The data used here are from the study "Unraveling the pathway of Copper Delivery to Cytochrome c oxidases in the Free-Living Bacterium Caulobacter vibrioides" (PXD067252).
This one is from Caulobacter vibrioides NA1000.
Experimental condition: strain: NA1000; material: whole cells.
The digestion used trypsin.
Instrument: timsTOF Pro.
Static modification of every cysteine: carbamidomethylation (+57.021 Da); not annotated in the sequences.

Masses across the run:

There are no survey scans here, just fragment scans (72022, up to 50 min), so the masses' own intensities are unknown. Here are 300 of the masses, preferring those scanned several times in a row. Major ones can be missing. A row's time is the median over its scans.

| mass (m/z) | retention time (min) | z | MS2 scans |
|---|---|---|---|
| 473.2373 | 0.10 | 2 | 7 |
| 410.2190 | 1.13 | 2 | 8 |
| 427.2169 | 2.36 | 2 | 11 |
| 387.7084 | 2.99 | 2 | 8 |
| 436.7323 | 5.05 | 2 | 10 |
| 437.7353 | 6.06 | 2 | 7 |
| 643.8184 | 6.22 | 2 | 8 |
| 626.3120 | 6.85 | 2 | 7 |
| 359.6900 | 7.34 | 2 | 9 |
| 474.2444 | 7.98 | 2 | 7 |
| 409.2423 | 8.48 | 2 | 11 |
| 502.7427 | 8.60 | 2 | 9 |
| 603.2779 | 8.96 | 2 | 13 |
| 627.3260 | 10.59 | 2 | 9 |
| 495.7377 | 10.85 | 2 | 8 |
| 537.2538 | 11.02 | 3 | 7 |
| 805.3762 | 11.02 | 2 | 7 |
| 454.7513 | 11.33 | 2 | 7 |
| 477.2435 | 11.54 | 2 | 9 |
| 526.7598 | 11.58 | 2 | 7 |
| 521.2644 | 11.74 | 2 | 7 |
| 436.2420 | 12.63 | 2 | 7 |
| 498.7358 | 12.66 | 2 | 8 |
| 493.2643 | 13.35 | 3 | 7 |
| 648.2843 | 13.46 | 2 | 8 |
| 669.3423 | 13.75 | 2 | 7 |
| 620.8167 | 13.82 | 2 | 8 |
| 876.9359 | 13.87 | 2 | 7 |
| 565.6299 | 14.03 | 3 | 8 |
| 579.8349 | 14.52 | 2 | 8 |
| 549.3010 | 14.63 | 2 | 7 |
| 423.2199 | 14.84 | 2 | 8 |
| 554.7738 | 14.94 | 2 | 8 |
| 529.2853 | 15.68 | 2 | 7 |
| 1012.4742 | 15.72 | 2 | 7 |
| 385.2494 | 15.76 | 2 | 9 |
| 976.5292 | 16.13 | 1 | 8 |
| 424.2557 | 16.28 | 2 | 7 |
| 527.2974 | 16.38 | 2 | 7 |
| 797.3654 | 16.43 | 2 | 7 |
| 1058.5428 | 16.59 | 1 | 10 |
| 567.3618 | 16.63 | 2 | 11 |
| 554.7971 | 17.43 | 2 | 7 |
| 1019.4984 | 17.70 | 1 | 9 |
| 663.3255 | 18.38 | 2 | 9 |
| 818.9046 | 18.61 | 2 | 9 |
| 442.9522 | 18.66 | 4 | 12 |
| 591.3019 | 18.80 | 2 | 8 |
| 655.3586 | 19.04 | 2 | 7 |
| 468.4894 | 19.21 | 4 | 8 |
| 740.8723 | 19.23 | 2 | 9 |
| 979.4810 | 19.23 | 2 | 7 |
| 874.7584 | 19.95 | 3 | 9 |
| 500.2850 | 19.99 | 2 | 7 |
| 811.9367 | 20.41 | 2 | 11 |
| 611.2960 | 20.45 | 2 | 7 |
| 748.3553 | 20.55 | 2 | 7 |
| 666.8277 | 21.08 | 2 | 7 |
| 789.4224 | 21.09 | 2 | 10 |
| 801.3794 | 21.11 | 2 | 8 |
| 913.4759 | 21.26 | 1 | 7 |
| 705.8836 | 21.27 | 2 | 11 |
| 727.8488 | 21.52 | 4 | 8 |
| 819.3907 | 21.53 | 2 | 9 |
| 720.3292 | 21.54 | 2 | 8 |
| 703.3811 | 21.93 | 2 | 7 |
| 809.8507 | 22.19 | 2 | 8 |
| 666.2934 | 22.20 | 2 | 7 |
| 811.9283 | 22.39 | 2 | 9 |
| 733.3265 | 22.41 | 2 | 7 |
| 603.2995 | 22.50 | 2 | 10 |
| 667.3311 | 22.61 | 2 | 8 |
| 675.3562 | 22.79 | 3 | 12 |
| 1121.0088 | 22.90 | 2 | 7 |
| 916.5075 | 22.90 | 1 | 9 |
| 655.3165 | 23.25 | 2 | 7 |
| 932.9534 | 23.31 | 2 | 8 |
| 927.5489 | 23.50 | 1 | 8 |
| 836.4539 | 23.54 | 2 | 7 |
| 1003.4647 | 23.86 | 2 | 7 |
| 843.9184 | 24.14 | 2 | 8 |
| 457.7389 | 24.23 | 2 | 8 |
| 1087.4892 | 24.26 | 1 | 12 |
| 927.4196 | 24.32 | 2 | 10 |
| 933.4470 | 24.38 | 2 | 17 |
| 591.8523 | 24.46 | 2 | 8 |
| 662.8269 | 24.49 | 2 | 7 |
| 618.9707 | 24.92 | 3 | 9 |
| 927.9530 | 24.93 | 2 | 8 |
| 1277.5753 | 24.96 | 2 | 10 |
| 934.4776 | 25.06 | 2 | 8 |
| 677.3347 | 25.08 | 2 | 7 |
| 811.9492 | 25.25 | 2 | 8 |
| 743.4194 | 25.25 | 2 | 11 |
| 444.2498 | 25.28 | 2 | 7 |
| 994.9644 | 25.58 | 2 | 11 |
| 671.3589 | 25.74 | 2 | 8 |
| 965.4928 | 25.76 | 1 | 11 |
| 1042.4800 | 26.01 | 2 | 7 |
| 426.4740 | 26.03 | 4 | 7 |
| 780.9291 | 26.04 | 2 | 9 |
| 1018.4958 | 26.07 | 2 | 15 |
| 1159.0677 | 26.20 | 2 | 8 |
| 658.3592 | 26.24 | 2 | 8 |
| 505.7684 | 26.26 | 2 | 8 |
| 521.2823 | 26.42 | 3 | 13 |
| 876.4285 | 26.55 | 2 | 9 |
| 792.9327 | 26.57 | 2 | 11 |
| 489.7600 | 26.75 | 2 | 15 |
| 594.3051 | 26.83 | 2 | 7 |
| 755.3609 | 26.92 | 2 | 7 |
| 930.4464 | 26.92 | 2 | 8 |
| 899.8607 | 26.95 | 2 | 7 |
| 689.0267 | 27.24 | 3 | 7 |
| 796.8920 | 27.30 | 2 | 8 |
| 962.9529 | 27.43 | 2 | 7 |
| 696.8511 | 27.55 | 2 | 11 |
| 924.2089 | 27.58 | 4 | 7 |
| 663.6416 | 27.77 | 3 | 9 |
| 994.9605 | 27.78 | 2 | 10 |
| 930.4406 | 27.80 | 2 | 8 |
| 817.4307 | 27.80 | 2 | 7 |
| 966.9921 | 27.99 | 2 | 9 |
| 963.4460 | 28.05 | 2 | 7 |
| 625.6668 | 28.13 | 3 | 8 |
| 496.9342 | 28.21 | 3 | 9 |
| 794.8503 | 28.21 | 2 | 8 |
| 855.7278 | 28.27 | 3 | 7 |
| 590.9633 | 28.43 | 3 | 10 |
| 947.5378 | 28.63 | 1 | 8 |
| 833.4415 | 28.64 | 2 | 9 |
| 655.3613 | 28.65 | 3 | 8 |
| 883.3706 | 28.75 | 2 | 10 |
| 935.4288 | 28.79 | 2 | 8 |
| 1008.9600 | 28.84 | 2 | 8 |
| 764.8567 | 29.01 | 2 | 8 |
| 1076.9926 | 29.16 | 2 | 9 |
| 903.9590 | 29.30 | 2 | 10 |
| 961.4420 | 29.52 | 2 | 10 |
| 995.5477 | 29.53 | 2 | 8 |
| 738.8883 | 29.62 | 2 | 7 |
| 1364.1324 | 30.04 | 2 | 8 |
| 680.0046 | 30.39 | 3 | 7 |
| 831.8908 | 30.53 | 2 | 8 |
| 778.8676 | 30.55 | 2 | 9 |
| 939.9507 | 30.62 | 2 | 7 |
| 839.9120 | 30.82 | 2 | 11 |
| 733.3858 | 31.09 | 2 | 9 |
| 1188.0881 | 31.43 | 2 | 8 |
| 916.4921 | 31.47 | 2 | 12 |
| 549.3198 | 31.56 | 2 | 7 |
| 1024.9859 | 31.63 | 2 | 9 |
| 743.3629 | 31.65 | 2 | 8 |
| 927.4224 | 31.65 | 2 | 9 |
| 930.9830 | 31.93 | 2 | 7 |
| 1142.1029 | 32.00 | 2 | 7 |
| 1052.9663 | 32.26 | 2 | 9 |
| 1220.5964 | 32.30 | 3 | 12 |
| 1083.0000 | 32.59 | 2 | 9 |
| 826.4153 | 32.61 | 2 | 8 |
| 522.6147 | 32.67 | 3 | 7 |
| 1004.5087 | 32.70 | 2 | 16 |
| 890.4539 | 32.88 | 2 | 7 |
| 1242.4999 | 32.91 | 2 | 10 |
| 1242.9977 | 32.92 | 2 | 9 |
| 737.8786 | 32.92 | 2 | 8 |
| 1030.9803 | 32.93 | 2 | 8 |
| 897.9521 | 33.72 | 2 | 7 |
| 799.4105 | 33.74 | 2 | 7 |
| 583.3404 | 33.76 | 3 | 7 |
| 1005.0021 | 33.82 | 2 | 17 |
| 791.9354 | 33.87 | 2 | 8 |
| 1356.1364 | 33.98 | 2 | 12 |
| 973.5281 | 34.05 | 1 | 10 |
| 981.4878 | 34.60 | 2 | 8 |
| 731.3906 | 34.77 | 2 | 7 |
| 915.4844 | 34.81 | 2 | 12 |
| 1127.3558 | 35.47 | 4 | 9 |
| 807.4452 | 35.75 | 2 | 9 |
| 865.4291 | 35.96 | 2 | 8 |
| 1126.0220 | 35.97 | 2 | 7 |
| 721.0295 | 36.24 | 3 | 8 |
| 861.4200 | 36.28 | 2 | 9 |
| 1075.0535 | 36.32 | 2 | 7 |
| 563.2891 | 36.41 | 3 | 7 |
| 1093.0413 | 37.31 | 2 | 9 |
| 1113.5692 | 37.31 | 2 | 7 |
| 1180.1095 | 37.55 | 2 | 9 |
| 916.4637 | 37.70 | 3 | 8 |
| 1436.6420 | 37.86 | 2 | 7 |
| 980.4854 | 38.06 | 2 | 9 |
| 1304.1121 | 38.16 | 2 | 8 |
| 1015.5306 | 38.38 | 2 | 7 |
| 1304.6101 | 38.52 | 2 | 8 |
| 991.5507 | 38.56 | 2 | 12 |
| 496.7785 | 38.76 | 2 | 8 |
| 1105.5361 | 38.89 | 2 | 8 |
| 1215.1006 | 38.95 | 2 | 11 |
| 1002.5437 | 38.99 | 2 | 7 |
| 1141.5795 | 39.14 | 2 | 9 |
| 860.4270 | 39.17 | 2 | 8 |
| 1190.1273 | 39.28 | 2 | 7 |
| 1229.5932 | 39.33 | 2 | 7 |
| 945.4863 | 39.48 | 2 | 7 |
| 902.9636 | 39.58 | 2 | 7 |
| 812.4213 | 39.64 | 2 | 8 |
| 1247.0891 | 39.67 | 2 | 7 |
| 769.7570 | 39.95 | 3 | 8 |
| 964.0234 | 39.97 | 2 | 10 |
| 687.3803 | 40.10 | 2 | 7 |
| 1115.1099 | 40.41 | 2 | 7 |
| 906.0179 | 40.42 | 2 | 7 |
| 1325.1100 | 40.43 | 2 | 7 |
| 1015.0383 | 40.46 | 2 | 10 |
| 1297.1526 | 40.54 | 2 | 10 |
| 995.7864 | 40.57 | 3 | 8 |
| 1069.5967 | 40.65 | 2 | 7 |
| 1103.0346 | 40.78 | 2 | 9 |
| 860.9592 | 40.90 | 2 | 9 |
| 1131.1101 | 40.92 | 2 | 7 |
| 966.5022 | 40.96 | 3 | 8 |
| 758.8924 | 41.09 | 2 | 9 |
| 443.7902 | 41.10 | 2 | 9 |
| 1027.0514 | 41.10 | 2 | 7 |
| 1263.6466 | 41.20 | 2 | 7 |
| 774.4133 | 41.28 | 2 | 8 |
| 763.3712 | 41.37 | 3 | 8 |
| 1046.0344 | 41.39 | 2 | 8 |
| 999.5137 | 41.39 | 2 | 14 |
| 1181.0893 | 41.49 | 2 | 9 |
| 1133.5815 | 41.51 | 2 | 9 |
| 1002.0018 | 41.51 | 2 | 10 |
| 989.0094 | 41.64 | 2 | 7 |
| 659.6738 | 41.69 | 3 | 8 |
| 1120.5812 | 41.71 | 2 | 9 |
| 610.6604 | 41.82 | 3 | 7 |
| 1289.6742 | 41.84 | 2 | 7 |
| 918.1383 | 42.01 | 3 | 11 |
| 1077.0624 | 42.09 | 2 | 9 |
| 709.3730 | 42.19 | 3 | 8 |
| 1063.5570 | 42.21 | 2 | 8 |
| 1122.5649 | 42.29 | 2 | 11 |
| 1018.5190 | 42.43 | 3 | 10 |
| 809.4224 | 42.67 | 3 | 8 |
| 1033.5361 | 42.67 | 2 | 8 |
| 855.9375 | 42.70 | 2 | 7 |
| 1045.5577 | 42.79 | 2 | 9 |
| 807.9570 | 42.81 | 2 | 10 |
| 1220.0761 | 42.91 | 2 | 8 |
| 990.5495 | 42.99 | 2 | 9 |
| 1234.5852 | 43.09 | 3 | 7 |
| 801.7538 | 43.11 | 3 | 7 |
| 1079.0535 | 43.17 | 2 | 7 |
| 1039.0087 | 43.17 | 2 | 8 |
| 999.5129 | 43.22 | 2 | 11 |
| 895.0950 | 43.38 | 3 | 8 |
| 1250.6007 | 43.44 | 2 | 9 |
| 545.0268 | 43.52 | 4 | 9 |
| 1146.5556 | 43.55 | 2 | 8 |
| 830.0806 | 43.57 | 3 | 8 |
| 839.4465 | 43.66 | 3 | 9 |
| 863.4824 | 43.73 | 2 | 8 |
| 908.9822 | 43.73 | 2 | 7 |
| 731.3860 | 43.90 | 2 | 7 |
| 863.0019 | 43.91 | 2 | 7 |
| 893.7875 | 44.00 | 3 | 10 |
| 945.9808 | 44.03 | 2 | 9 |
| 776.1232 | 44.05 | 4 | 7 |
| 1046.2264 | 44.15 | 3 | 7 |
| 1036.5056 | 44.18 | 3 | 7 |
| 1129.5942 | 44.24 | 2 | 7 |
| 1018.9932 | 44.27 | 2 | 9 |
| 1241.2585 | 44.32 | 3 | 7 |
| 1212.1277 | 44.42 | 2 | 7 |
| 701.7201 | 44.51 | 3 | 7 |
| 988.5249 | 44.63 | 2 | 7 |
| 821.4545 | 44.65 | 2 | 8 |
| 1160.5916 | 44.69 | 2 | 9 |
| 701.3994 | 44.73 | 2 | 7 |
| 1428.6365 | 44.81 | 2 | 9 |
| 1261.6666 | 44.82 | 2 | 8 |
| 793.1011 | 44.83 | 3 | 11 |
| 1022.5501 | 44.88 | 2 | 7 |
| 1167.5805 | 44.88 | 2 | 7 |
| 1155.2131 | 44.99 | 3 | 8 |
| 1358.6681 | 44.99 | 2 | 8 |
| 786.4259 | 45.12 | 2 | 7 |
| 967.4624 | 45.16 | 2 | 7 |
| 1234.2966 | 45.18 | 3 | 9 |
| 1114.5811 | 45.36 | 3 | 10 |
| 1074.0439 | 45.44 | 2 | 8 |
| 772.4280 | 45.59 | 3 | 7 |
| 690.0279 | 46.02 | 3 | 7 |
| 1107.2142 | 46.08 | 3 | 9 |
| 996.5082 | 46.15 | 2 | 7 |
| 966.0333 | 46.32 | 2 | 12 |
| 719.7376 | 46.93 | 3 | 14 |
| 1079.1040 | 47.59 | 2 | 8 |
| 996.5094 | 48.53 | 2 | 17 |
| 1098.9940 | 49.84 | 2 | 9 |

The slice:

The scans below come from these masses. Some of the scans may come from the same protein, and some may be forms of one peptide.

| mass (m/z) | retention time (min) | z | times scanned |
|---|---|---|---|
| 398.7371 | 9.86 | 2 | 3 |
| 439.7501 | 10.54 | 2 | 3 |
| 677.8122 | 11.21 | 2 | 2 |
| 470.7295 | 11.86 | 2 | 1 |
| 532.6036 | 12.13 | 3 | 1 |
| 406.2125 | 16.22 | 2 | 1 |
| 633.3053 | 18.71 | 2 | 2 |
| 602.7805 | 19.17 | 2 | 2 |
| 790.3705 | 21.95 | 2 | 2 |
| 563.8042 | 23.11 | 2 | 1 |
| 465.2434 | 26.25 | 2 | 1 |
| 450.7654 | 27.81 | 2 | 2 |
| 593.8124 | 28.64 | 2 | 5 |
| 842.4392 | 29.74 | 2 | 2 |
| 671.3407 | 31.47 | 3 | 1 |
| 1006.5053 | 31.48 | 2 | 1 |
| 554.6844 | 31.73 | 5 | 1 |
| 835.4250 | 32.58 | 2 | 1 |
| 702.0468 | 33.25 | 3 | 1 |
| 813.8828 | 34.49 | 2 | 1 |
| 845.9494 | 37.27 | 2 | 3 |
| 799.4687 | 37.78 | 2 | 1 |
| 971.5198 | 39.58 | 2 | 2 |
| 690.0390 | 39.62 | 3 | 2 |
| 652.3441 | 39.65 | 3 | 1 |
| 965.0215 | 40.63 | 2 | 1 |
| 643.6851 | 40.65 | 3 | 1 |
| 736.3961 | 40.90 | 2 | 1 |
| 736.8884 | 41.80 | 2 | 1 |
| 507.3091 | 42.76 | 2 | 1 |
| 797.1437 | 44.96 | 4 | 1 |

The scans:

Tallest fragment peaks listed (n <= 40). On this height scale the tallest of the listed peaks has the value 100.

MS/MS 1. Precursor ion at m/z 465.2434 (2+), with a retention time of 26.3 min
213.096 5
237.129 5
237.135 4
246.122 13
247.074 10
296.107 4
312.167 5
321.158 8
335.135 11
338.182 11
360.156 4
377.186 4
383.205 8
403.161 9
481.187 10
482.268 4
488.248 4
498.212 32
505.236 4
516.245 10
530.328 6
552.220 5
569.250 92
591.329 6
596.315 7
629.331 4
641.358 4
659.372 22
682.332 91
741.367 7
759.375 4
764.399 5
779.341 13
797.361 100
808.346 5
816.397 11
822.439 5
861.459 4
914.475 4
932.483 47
Top candidate: no reliable match

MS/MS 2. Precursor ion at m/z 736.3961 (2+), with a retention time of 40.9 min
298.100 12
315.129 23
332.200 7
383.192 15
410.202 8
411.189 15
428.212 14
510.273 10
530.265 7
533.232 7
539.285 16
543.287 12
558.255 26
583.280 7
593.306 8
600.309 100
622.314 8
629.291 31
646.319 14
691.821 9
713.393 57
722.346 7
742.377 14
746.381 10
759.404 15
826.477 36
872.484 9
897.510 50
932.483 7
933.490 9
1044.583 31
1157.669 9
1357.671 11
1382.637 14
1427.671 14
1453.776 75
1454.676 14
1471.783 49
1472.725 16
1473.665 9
Top candidate: QGEIFALLGPNGAGK (0.99)
Source protein: ABC transporter ATP-binding protein (CCNA_03483, A0A0H3CCD9)
Peak labels: 600.31 is y7, 713.39 is y8, 897.51 is y10, 1471.78 is parent, 826.48 is y9, 1044.58 is y11, 629.29 is b6-NH3, 558.26 is b5-NH3, 315.13 is b3, 411.19 is b4-NH3, 759.40 is b7, 742.38 is b7-NH3, 428.21 is b4, 646.32 is b6, 543.29 is y6, 298.10 is b3-NH3, 1157.67 is y12, 872.48 is b8, 410.20 is b4-H2O, 583.28 is y7-NH3

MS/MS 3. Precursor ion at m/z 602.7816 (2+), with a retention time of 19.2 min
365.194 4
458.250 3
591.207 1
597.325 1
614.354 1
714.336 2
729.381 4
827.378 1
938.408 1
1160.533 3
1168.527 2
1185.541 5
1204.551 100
Top candidate: MTQDDRPWR (0.90)
Source protein: LasT-family rRNA methylase (CCNA_02605, A0A0H3CB27)
Peak labels: 1204.55 is parent, 729.38 is y5, 365.19 is y5++, 458.25 is y3, 597.33 is y4-NH3, 827.38 is y6-NH3, 614.35 is y4, 591.21 is b5

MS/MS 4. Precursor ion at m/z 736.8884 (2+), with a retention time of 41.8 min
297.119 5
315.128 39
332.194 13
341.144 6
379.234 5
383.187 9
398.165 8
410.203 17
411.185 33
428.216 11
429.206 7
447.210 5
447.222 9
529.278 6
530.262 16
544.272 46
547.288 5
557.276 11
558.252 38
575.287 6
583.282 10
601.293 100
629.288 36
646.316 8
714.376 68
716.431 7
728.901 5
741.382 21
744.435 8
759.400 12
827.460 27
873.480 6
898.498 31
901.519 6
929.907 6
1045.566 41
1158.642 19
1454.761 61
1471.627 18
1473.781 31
Relative to scan 2, the neutral mass is about 0.98 Da heavier. Shared peaks include scan 2's b3, b4, b6 and b7. Moved by the same mass: that scan's y6 to 544.27, y7 to 601.29, y8 to 714.38, y9 to 827.46, y10 to 898.50.
Top candidate: QGEIFALLGPN[Deamidated]GAGK (0.98)
Source protein: ABC transporter ATP-binding protein (CCNA_03483, A0A0H3CCD9)
Peak labels: 601.29 is y7, 714.38 is y8, 544.27 is y6, 1045.57 is y11, 315.13 is b3, 558.25 is b5-NH3, 629.29 is b6-NH3, 411.19 is b4-NH3, 898.50 is y10, 827.46 is y9, 741.38 is b7-H2O, 1158.64 is y12, 410.20 is b4-H2O, 332.19 is y4, 759.40 is b7, 428.22 is b4, 557.28 is b5-H2O, 447.22 is y5, 646.32 is b6, 398.17 is int PN[Deamidated]GAG, 575.29 is b5, 341.14 is int PN[Deamidated]GA, 297.12 is b3-H2O, 547.29 is a5

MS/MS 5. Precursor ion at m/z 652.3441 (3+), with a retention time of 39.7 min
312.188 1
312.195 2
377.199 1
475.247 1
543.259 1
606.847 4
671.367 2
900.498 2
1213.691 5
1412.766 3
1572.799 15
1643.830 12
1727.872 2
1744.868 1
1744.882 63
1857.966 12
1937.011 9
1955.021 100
Top candidate: PITACAEGVRPAILEAMR (0.99)
Source protein: 4-hydroxy-tetrahydrodipicolinate synthase (dapA, Q9A900)
Peak labels: 1955.02 is parent, 1744.88 is y16, 1572.80 is y14, 1857.97 is y17, 1643.83 is y15, 606.85 is y11++, 1412.77 is y13, 900.50 is y8, 312.20 is b3, 671.37 is y12++, 543.26 is b5, 377.20 is y3

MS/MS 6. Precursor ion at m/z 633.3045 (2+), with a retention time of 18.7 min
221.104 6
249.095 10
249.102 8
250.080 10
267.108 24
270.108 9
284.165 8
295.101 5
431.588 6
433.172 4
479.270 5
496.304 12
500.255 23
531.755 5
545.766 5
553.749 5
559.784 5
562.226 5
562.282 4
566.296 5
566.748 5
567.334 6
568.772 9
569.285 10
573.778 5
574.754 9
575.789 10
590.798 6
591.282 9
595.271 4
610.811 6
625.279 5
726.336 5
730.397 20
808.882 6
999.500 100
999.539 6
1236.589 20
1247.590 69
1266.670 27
Top candidate: EHPGDYAHLAR (0.99)
Source protein: ATP-dependent nuclease subunit B AddB (addB, A0A0H3CC48)
Peak labels: 999.50 is y9, 267.11 is b2, 500.26 is y9++, 730.40 is y6, 496.30 is y4, 249.10 is b2-H2O, 568.77 is y10++, 270.11 is int PGD, 567.33 is y5, 479.27 is y4-NH3, 559.78 is y10-H2O++, 433.17 is int PGDY

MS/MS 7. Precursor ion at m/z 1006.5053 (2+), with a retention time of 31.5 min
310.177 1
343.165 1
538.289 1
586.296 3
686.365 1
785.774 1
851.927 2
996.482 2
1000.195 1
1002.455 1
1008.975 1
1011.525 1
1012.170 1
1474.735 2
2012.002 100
Top candidate: ADRIEPTPDGTAHILDYK (0.60)
Source protein: ATP-dependent nuclease subunit B AddB (addB, A0A0H3CC48), if the peptide is right
Peak labels: 2012.00 is parent, 851.93 is b16++, 1474.74 is b14, 310.18 is y2, 538.29 is y4

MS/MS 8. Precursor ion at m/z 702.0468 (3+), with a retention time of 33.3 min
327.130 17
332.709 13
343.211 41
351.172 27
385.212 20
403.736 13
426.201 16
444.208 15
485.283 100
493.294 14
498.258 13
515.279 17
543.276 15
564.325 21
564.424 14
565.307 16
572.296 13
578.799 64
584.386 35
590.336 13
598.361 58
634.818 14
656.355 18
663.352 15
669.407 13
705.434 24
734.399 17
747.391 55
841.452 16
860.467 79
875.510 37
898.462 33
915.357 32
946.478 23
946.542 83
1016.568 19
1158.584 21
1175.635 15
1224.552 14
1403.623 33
Top candidate: VLVAVNHAAAPYGDGALAAPAR (0.90)
Source protein: ATP-dependent nuclease subunit B AddB (addB, A0A0H3CC48)
Peak labels: 485.28 is y5, 946.54 is b10, 598.36 is y6, 343.21 is y3, 875.51 is b9, 898.46 is y10, 946.48 is y20++, 1158.58 is y12, 841.45 is y9, 669.41 is y7
Probable second peptide in the scan: VEGTGVLGDEVTVK/2 at m/z 701.87, with 444.21 is b5, 543.28 is b6, 656.36 is b7, 747.39 is y7, 860.47 is y8

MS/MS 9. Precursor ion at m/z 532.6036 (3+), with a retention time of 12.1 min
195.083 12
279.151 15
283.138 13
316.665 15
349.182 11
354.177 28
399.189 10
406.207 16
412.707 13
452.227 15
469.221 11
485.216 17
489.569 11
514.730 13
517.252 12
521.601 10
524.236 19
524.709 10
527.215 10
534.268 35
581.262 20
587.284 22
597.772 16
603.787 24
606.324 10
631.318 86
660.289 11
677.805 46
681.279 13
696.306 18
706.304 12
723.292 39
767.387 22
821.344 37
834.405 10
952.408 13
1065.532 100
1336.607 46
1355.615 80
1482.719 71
Top candidate: IKGSQGEQHPQGAMK (0.90)
Source protein: ATP-dependent nuclease subunit B AddB (addB, A0A0H3CC48)
Peak labels: 631.32 is y6, 1482.72 is y14, 677.81 is y13++, 1336.61 is y13-H2O, 534.27 is y5, 354.18 is int PQGA, 587.28 is b11-NH3++, 485.22 is int PQGAM, 406.21 is y4, 283.14 is int PQG, 349.18 is y3

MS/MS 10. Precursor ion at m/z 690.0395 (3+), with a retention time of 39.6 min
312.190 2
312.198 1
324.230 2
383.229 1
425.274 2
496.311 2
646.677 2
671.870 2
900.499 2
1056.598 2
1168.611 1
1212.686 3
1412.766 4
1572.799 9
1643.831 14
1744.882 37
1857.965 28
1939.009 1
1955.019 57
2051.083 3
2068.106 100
Relative to scan 5, the neutral mass is about 113.09 Da heavier. Shared peaks include that scan's y8, y13, y14, y15, y16 and y17. Moved by the same mass: scan 5's b3 to 425.27 (b4 here).
Top candidate: LPITACAEGVRPAILEAMR (0.99)
Source protein: 4-hydroxy-tetrahydrodipicolinate synthase (dapA, Q9A900)
Peak labels: 2068.11 is parent, 1955.02 is y18, 1744.88 is y16, 1857.97 is y17, 1643.83 is y15, 1572.80 is y14, 1412.77 is y13, 1212.69 is y11, 425.27 is b4, 312.19 is int PIT, 1056.60 is y9, 900.50 is y8, 324.23 is b3, 496.31 is b5, 383.23 is int PITA, 1168.61 is b11

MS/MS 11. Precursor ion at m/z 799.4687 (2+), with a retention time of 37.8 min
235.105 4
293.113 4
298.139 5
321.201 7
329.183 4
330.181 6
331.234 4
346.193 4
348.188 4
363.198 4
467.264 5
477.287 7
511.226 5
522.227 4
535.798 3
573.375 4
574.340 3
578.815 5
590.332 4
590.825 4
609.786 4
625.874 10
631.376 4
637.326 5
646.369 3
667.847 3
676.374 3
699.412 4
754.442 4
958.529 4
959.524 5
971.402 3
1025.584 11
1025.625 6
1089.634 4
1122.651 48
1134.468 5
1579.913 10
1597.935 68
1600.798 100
Top candidate: LSFKPGPVQALELAK (0.90)
Source protein: ATP-dependent nuclease subunit B AddB (addB, A0A0H3CC48)
Peak labels: 1597.94 is parent, 1122.65 is y11, 1025.58 is b10, 625.87 is y12++, 330.18 is b3-H2O, 348.19 is b3, 699.41 is y13++, 754.44 is y7-H2O, 331.23 is y3

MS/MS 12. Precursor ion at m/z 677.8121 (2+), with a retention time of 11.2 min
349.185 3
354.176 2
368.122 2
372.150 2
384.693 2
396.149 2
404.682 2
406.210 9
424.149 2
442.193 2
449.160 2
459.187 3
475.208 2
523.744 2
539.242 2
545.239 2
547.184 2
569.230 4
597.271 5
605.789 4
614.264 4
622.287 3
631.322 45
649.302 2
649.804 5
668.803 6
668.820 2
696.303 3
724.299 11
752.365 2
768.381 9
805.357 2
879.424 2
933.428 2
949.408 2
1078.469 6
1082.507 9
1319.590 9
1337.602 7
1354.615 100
Relative to scan 9, the neutral mass is about 241.18 Da lighter. Shared peaks include that scan's y3, y4 and y6.
Top candidate: GSQGEQHPQGAMK (0.99)
Source protein: ATP-dependent nuclease subunit B AddB (addB, A0A0H3CC48)
Peak labels: 1354.62 is parent, 631.32 is y6, 724.30 is b7, 768.38 is y7, 406.21 is y4, 1082.51 is y10, 668.80 is parent-H2O++, 597.27 is y11-NH3++, 605.79 is y11++, 569.23 is b6-H2O, 696.30 is a7, 349.19 is y3, 459.19 is b5, 354.18 is int PQGA, 879.42 is y8-NH3, 949.41 is b9, 649.30 is y12++, 475.21 is b9++, 384.69 is y7++, 539.24 is b11++

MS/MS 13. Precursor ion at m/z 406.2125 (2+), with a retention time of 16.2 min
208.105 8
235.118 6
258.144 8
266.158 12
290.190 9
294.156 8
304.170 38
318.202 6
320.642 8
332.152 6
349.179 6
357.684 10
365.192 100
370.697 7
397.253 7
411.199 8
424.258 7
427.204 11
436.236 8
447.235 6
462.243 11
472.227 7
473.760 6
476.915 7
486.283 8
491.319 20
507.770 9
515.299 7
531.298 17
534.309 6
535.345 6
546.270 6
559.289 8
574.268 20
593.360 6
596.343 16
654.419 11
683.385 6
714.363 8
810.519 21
Top candidate: HGVAPPHP (0.95)
Source protein: DUF3088 domain-containing protein (CCNA_00344, A0A0H3C5N4)
Peak labels: 365.19 is b4, 531.30 is a6, 266.16 is a3, 462.24 is b5, 559.29 is b6, 294.16 is b3, 447.24 is y4, 235.12 is y2-H2O

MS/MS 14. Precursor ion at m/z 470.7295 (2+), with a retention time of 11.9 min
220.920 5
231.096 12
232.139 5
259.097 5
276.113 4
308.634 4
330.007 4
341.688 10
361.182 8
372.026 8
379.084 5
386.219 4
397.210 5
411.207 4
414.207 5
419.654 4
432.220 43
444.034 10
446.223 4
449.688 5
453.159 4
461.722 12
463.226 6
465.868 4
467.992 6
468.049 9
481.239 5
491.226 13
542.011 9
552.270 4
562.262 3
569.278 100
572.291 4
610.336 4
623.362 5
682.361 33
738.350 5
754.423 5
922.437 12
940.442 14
Top candidate: EEIHAEGR (0.99)
Source protein: DUF1697 domain-containing protein (CCNA_02193, A0A0H3C982)
Peak labels: 569.28 is y5, 432.22 is y4, 682.36 is y6, 940.44 is parent, 491.23 is b4-H2O, 461.72 is parent-H2O++, 231.10 is a2, 341.69 is y6++, 361.18 is y3, 414.21 is y4-H2O, 232.14 is y2, 562.26 is b5-H2O

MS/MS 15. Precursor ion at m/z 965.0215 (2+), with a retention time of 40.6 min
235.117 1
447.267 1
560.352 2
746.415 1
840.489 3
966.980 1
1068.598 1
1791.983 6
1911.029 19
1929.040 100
Top candidate: HPLVLGEDEVPAAALLER (0.90)
Source protein: ATP-dependent nuclease subunit B AddB (addB, A0A0H3CC48)
Peak labels: 1929.04 is parent, 1791.98 is y17, 840.49 is y8, 560.35 is b5, 447.27 is b4, 746.42 is b7, 1068.60 is y10, 235.12 is b2

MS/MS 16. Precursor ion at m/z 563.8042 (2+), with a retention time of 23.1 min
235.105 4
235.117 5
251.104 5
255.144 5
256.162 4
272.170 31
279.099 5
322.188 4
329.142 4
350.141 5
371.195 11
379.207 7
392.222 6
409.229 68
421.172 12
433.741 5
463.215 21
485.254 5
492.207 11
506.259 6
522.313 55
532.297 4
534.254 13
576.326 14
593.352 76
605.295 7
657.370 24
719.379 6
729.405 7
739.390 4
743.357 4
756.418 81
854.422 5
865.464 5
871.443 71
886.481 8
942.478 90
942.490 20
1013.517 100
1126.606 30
Top candidate: IAADYAIHPR (0.99)
Source protein: dTDP-4-dehydrorhamnose reductase (CCNA_01198, A0A0H3C6R2)
Peak labels: 1013.52 is y9, 942.48 is y8, 756.42 is y6, 593.35 is y5, 871.44 is y7, 409.23 is y3, 522.31 is y4, 272.17 is y2, 1126.61 is parent, 576.33 is y5-NH3, 534.25 is b5, 421.17 is int AADY, 371.20 is b4, 605.30 is b6, 506.26 is a5, 251.10 is int DY-CO, 485.25 is int YAIH, 279.10 is int DY, 255.14 is y2-NH3, 854.42 is y7-NH3, 235.12 is int HP, 235.11 is int YA, 739.39 is y6-NH3, 322.19 is int AIH, 256.16 is b3

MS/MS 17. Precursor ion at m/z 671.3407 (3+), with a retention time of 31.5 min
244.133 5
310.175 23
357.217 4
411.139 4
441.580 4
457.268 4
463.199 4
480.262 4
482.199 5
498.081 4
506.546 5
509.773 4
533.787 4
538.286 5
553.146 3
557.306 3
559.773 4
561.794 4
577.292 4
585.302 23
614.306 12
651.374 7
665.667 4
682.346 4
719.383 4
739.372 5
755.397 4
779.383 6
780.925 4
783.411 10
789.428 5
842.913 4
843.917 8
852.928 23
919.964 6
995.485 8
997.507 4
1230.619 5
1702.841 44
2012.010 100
Top candidate: ADRIEPTPDGTAHILDYK (0.90)
Source protein: ATP-dependent nuclease subunit B AddB (addB, A0A0H3CC48)
Peak labels: 2012.01 is parent, 1702.84 is b16, 585.30 is b5, 310.18 is y2, 783.41 is b7, 995.49 is b9, 651.37 is y5, 538.29 is y4, 842.91 is b16-H2O++, 665.67 is parent-NH3+++, 682.35 is b6, 557.31 is a5

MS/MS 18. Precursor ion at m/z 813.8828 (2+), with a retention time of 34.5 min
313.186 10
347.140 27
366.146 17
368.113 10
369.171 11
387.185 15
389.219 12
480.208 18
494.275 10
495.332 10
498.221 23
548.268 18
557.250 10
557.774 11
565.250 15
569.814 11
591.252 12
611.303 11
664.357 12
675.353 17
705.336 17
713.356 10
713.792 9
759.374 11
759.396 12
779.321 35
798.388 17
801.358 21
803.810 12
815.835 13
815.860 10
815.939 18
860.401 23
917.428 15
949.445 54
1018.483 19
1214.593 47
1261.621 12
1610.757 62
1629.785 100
Top candidate: FAM[Oxidation]AQLGLCTEDVR (0.90)
Source protein: 4-hydroxy-tetrahydrodipicolinate synthase (dapA, Q9A900)
Peak labels: 949.45 is y8, 779.32 is y6, 366.15 is b3, 565.25 is b5, 1261.62 is y11, 389.22 is y3

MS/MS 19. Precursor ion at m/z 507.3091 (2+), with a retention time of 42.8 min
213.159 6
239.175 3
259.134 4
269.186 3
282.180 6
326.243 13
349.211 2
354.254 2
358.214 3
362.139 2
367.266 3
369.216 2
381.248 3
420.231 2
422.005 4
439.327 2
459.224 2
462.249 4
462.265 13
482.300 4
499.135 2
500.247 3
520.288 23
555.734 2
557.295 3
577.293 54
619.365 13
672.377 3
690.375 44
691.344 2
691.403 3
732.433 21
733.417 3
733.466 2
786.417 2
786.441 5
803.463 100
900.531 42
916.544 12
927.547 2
Top candidate: IPALVTPFR (0.98)
Source protein: 4-hydroxy-tetrahydrodipicolinate synthase (dapA, Q9A900)
Peak labels: 803.46 is y7, 900.53 is y8, 520.29 is y4, 732.43 is y6, 619.37 is y5, 282.18 is b3, 213.16 is int LV, 786.44 is y7-NH3, 482.30 is int PALVT, 358.21 is y6-NH3++, 381.25 is int PALV

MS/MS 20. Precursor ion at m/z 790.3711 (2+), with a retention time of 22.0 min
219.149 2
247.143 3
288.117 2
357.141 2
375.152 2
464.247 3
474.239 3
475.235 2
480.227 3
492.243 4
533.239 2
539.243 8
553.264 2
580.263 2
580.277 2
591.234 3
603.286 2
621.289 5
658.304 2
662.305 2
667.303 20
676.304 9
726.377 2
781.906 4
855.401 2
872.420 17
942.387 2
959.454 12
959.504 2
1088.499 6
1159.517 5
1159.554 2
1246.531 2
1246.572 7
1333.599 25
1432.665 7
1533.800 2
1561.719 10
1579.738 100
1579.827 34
Top candidate: FVSSAESPVHDNYK (0.99)
Source protein: 2-nitropropane dioxygenase family protein (CCNA_01641, A0A0H3C7X3)
Peak labels: 1579.74 is parent, 1333.60 is y12, 667.30 is y12++, 872.42 is y7, 959.45 is y8, 676.30 is y5, 539.24 is y4, 1246.57 is y11, 1432.67 is y13, 1088.50 is y9, 621.29 is b6, 492.24 is b5, 480.23 is y8++, 474.24 is b5-H2O, 247.14 is b2, 464.25 is a5, 375.15 is int SSAE, 580.28 is y10++, 855.40 is y7-NH3, 288.12 is int SAE, 219.15 is a2

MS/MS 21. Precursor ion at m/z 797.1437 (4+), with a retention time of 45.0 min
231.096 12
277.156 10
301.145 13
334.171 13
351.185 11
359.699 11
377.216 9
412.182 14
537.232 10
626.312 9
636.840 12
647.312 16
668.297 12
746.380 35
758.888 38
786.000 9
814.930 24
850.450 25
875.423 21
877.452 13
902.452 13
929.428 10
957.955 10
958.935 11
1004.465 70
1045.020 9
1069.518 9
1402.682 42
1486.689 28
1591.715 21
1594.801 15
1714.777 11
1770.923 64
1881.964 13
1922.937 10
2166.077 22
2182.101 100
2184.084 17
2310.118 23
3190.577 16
Top candidate: KFEQNVEEPADQAALLGLYGHLEDELEK (0.90)
Source protein: LasT-family rRNA methylase (CCNA_02605, A0A0H3CB27)
Peak labels: 2182.10 is y20, 1004.47 is b8, 1770.92 is y16, 1402.68 is y12, 746.38 is b6, 1486.69 is b13, 850.45 is y15++, 814.93 is y14++, 875.42 is b7, 647.31 is b5, 412.18 is int PADQ, 877.45 is y16-NH3++, 1881.96 is y17-NH3, 277.16 is int LY, 377.22 is a3, 1069.52 is y9

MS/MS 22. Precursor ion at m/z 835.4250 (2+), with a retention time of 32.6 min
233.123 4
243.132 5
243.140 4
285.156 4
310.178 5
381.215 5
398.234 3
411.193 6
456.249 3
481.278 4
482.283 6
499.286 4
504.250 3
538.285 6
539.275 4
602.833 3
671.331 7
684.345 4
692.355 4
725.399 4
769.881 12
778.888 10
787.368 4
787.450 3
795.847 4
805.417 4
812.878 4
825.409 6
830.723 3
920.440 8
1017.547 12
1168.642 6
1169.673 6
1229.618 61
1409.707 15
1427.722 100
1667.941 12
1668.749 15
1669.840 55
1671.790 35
Top candidate: IEPTPDGTAHILDYK (0.90)
Source protein: ATP-dependent nuclease subunit B AddB (addB, A0A0H3CC48)
Peak labels: 1427.72 is y13, 1229.62 is y11, 1669.84 is parent, 1409.71 is y13-H2O, 1017.55 is y9, 769.88 is y14-H2O++, 778.89 is y14++, 538.29 is b5, 243.13 is b2, 310.18 is y2

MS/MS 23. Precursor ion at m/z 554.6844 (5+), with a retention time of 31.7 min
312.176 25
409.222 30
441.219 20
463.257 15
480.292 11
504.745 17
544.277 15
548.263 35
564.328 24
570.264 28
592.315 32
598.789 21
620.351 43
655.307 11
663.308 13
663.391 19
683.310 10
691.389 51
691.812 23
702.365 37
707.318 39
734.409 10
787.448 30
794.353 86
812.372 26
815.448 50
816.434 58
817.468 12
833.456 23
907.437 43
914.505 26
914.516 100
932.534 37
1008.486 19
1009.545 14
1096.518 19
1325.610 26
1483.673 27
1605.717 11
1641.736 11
Top candidate: QIAGGVHGLVPVGTTGETSTLSHEEHR (0.99)
Source protein: 4-hydroxy-tetrahydrodipicolinate synthase (dapA, Q9A900)
Peak labels: 914.52 is b10-H2O, 794.35 is y6, 816.43 is b9-NH3, 815.45 is b9-H2O, 907.44 is y7, 707.32 is y5, 932.53 is b10, 702.37 is b8-H2O, 548.26 is y9++, 409.22 is b5-H2O, 570.26 is y4, 1483.67 is y13, 812.37 is y15-H2O++, 1325.61 is y11, 312.18 is y2, 691.81 is y12++, 833.46 is b9, 598.79 is y10++, 441.22 is y3, 1008.49 is y8, 504.75 is y8++, 663.31 is y11++, 1641.74 is y15, 683.31 is y12-NH3++

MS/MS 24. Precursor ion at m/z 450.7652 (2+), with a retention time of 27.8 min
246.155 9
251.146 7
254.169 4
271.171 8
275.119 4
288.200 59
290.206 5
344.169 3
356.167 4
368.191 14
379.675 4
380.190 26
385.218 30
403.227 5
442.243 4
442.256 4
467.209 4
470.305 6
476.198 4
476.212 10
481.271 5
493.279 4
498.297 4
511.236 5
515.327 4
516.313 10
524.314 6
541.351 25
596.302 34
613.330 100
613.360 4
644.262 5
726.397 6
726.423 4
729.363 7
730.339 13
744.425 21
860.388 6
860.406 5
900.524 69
Top candidate: RIDLDIR (0.98)
Source protein: ABC transporter ATP-binding protein (CCNA_03483, A0A0H3CCD9)
Peak labels: 613.33 is b5, 900.52 is parent, 288.20 is y2, 596.30 is b5-NH3, 385.22 is b3, 744.43 is y6, 368.19 is b3-NH3, 516.31 is y4, 470.31 is a4, 403.23 is y3, 481.27 is b4-NH3, 498.30 is b4, 726.42 is b6, 442.26 is parent-NH3++

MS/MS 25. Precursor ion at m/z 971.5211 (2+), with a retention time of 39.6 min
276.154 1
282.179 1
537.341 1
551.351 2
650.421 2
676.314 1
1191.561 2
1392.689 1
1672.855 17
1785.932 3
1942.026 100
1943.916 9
Top candidate: GVIPALVTPFRDGEVDEK (0.90)
Source protein: 4-hydroxy-tetrahydrodipicolinate synthase (dapA, Q9A900)
Peak labels: 1942.03 is parent, 1672.86 is y15, 1785.93 is y16, 1191.56 is y10, 551.35 is b6, 650.42 is b7, 676.31 is y6, 276.15 is y2, 282.18 is int IPA

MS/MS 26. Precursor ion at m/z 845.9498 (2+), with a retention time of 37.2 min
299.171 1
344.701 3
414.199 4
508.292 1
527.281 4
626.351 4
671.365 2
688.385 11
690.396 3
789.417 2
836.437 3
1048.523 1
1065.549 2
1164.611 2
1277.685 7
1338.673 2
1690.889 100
Top candidate: NALDIVYVDYPRPR (0.90)
Source protein: DUF3088 domain-containing protein (CCNA_00344, A0A0H3C5N4)
Peak labels: 1690.89 is parent, 688.39 is y5, 1277.69 is y10, 626.35 is b6, 414.20 is b4, 527.28 is b5, 1164.61 is y9, 671.37 is y5-NH3, 1065.55 is y8, 789.42 is b7, 508.29 is y4-NH3, 1048.52 is y8-NH3, 299.17 is b3

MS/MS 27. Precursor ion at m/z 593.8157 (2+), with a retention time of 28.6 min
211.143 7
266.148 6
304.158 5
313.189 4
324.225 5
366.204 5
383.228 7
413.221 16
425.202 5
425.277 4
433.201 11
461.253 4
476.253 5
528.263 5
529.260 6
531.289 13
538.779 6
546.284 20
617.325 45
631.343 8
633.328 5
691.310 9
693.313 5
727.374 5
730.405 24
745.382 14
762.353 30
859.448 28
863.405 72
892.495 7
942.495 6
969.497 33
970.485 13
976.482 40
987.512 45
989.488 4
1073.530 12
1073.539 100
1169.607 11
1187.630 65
Relative to scan 10, the neutral mass is about 881.48 Da lighter. Recurring here: scan 10's b3 and b4. Moved by the same mass: scan 10's y13 to 531.29 (y5 here), y14 to 691.31 (y6 here), y15 to 762.35 (y7 here), y16 to 863.41 (y8 here), y17 to 976.48 (y9 here).
Top candidate: LPITACAEGVR (0.99)
Source protein: 4-hydroxy-tetrahydrodipicolinate synthase (dapA, Q9A900)
Peak labels: 1073.54 is y10, 863.41 is y8, 976.48 is y9, 762.35 is y7, 531.29 is y5, 691.31 is y6, 211.14 is b2, 383.23 is int PITA, 266.15 is y5++, 324.23 is b3, 528.26 is y10-H2O++, 727.37 is b7, 425.28 is b4

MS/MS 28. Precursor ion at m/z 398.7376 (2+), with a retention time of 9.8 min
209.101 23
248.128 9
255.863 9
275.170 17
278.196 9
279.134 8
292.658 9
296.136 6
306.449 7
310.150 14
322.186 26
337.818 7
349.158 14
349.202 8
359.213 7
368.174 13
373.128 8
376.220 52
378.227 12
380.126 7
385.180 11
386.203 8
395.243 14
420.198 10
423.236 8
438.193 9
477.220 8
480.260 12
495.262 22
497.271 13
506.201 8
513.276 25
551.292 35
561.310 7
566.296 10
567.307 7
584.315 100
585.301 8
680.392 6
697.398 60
Top candidate: VLAHTGAK (0.99)
Source protein: 2-nitropropane dioxygenase family protein (CCNA_01641, A0A0H3C7X3)
Peak labels: 584.32 is y6, 697.40 is y7, 376.22 is y4, 322.19 is int LAH, 513.28 is y5, 209.10 is int AH, 495.26 is y5-H2O, 275.17 is y3, 310.15 is int AHT, 566.30 is y6-H2O, 292.66 is y6++, 349.20 is y7++, 423.24 is int LAHT, 561.31 is b6-H2O, 296.14 is int HTG

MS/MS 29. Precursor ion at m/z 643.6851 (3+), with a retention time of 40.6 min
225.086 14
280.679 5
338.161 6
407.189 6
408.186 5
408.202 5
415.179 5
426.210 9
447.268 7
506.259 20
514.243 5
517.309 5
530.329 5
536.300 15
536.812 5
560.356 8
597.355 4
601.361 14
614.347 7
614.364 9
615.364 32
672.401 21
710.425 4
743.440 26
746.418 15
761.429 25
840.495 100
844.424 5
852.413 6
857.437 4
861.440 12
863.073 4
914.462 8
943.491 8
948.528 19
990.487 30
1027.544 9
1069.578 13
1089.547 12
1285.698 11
The same neutral mass as scan 15, in a different charge state and at about the same time. Shared peaks include scan 15's b4, b5, b7 and y8.
Top candidate: HPLVLGEDEVPAAALLER (0.99)
Source protein: ATP-dependent nuclease subunit B AddB (addB, A0A0H3CC48)
Peak labels: 840.50 is y8, 990.49 is b9, 743.44 is y7, 672.40 is y6, 746.42 is b7, 601.36 is y5, 1089.55 is b10, 861.44 is b8, 560.36 is b5, 447.27 is b4, 530.33 is y4, 280.68 is b5++, 415.18 is int LGED

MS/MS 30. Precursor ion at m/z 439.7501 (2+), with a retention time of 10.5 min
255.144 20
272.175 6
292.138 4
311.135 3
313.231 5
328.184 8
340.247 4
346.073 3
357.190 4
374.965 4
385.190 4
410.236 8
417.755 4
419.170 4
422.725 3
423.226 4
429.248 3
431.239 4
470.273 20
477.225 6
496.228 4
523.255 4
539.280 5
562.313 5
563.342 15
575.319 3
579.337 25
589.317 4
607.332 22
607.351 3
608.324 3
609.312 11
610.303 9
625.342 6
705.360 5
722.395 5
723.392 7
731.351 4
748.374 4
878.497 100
Top candidate: LRAEHPR (0.90)
Source protein: Thiamine monophosphate synthase TenI (CCNA_03862, A0A0H3CDD5)
Peak labels: 878.50 is parent, 579.34 is a5, 607.33 is b5, 255.14 is y2-NH3, 470.27 is b4, 609.31 is y5, 272.18 is y2, 313.23 is a3, 589.32 is b5-H2O, 748.37 is y6-NH3, 357.19 is int RAE, 431.24 is parent-NH3++

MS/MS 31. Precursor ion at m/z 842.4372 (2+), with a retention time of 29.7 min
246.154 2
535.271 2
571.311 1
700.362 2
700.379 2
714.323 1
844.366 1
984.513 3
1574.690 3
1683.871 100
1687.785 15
Top candidate: LYPLERPDEPVEAR (0.60)
Source protein: ATP-dependent nuclease subunit B AddB (addB, A0A0H3CC48), if the peptide is right
Peak labels: 1683.87 is parent, 984.51 is b8, 246.15 is y2, 700.36 is y6, 571.31 is y5

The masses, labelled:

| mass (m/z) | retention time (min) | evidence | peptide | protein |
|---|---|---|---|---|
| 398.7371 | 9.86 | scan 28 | VLAHTGAK | 2-nitropropane dioxygenase family protein (A0A0H3C7X3) |
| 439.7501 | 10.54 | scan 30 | LRAEHPR | Thiamine monophosphate synthase TenI (A0A0H3CDD5) |
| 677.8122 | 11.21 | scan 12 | GSQGEQHPQGAMK | addB |
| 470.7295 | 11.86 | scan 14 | EEIHAEGR | DUF1697 domain-containing protein (A0A0H3C982) |
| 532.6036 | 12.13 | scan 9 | IKGSQGEQHPQGAMK | addB |
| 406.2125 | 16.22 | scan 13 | HGVAPPHP | DUF3088 domain-containing protein (A0A0H3C5N4) |
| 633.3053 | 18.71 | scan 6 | EHPGDYAHLAR | addB |
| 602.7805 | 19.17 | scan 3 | MTQDDRPWR | LasT-family rRNA methylase (A0A0H3CB27) |
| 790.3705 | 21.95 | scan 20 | FVSSAESPVHDNYK | 2-nitropropane dioxygenase family protein (A0A0H3C7X3) |
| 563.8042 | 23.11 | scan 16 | IAADYAIHPR | dTDP-4-dehydrorhamnose reductase (A0A0H3C6R2) |
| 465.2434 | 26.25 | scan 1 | unknown | - |
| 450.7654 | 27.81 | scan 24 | RIDLDIR | ABC transporter ATP-binding protein (A0A0H3CCD9) |
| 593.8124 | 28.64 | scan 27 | LPITACAEGVR | dapA |
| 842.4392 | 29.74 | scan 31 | LYPLERPDEPVEAR (uncertain) | addB, if the peptide is right |
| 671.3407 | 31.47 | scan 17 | ADRIEPTPDGTAHILDYK | addB |
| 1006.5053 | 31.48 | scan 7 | ADRIEPTPDGTAHILDYK (uncertain) | addB, if the peptide is right |
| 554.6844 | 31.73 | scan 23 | QIAGGVHGLVPVGTTGETSTLSHEEHR | dapA |
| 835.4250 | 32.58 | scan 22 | IEPTPDGTAHILDYK | addB |
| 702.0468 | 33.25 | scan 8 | VLVAVNHAAAPYGDGALAAPAR | addB |
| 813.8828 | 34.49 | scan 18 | FAM[Oxidation]AQLGLCTEDVR | dapA |
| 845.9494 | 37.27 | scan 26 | NALDIVYVDYPRPR | DUF3088 domain-containing protein (A0A0H3C5N4) |
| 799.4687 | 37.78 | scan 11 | LSFKPGPVQALELAK | addB |
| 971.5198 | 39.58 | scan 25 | GVIPALVTPFRDGEVDEK | dapA |
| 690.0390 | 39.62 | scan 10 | LPITACAEGVRPAILEAMR | dapA |
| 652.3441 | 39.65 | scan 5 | PITACAEGVRPAILEAMR | dapA |
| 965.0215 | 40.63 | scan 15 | HPLVLGEDEVPAAALLER | addB |
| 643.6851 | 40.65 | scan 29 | HPLVLGEDEVPAAALLER | addB |
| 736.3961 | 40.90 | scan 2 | QGEIFALLGPNGAGK | ABC transporter ATP-binding protein (A0A0H3CCD9) |
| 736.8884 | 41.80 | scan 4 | QGEIFALLGPN[Deamidated]GAGK | ABC transporter ATP-binding protein (A0A0H3CCD9) |
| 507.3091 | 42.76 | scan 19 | IPALVTPFR | dapA |
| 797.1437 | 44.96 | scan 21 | KFEQNVEEPADQAALLGLYGHLEDELEK | LasT-family rRNA methylase (A0A0H3CB27) |

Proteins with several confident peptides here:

- Scans 2, 4 and 24: 2 peptides of ABC transporter ATP-binding protein (CCNA_03483, A0A0H3CCD9). These scans cover residues 29-50 of its 314 residues.
- Scans 3 and 21: 2 peptides of LasT-family rRNA methylase (CCNA_02605, A0A0H3CB27). These scans cover residues 166-202 of its 263 residues.
- Scans 5, 10, 18, 19, 23, 25 and 27: 7 peptides of 4-hydroxy-tetrahydrodipicolinate synthase (dapA, Q9A900). These scans cover residues 8-25, 34-60 and 257-289 of its 294 residues.
- Scans 6, 8, 9, 11, 12, 15, 17, 22 and 29: 8 peptides of ATP-dependent nuclease subunit B AddB (addB, A0A0H3CC48). These scans cover residues 124-138, 264-278, 439-456, 487-508, 854-871 and 972-982 of its 996 residues. Scans 7 and 31 may belong here too.
- Scans 13 and 26: 2 peptides of DUF3088 domain-containing protein (CCNA_00344, A0A0H3C5N4). These scans cover residues 40-53 and 108-115 of its 115 residues.
- Scans 20 and 28: 2 peptides of 2-nitropropane dioxygenase family protein (CCNA_01641, A0A0H3C7X3). These scans cover residues 5-12 and 195-208 of its 311 residues.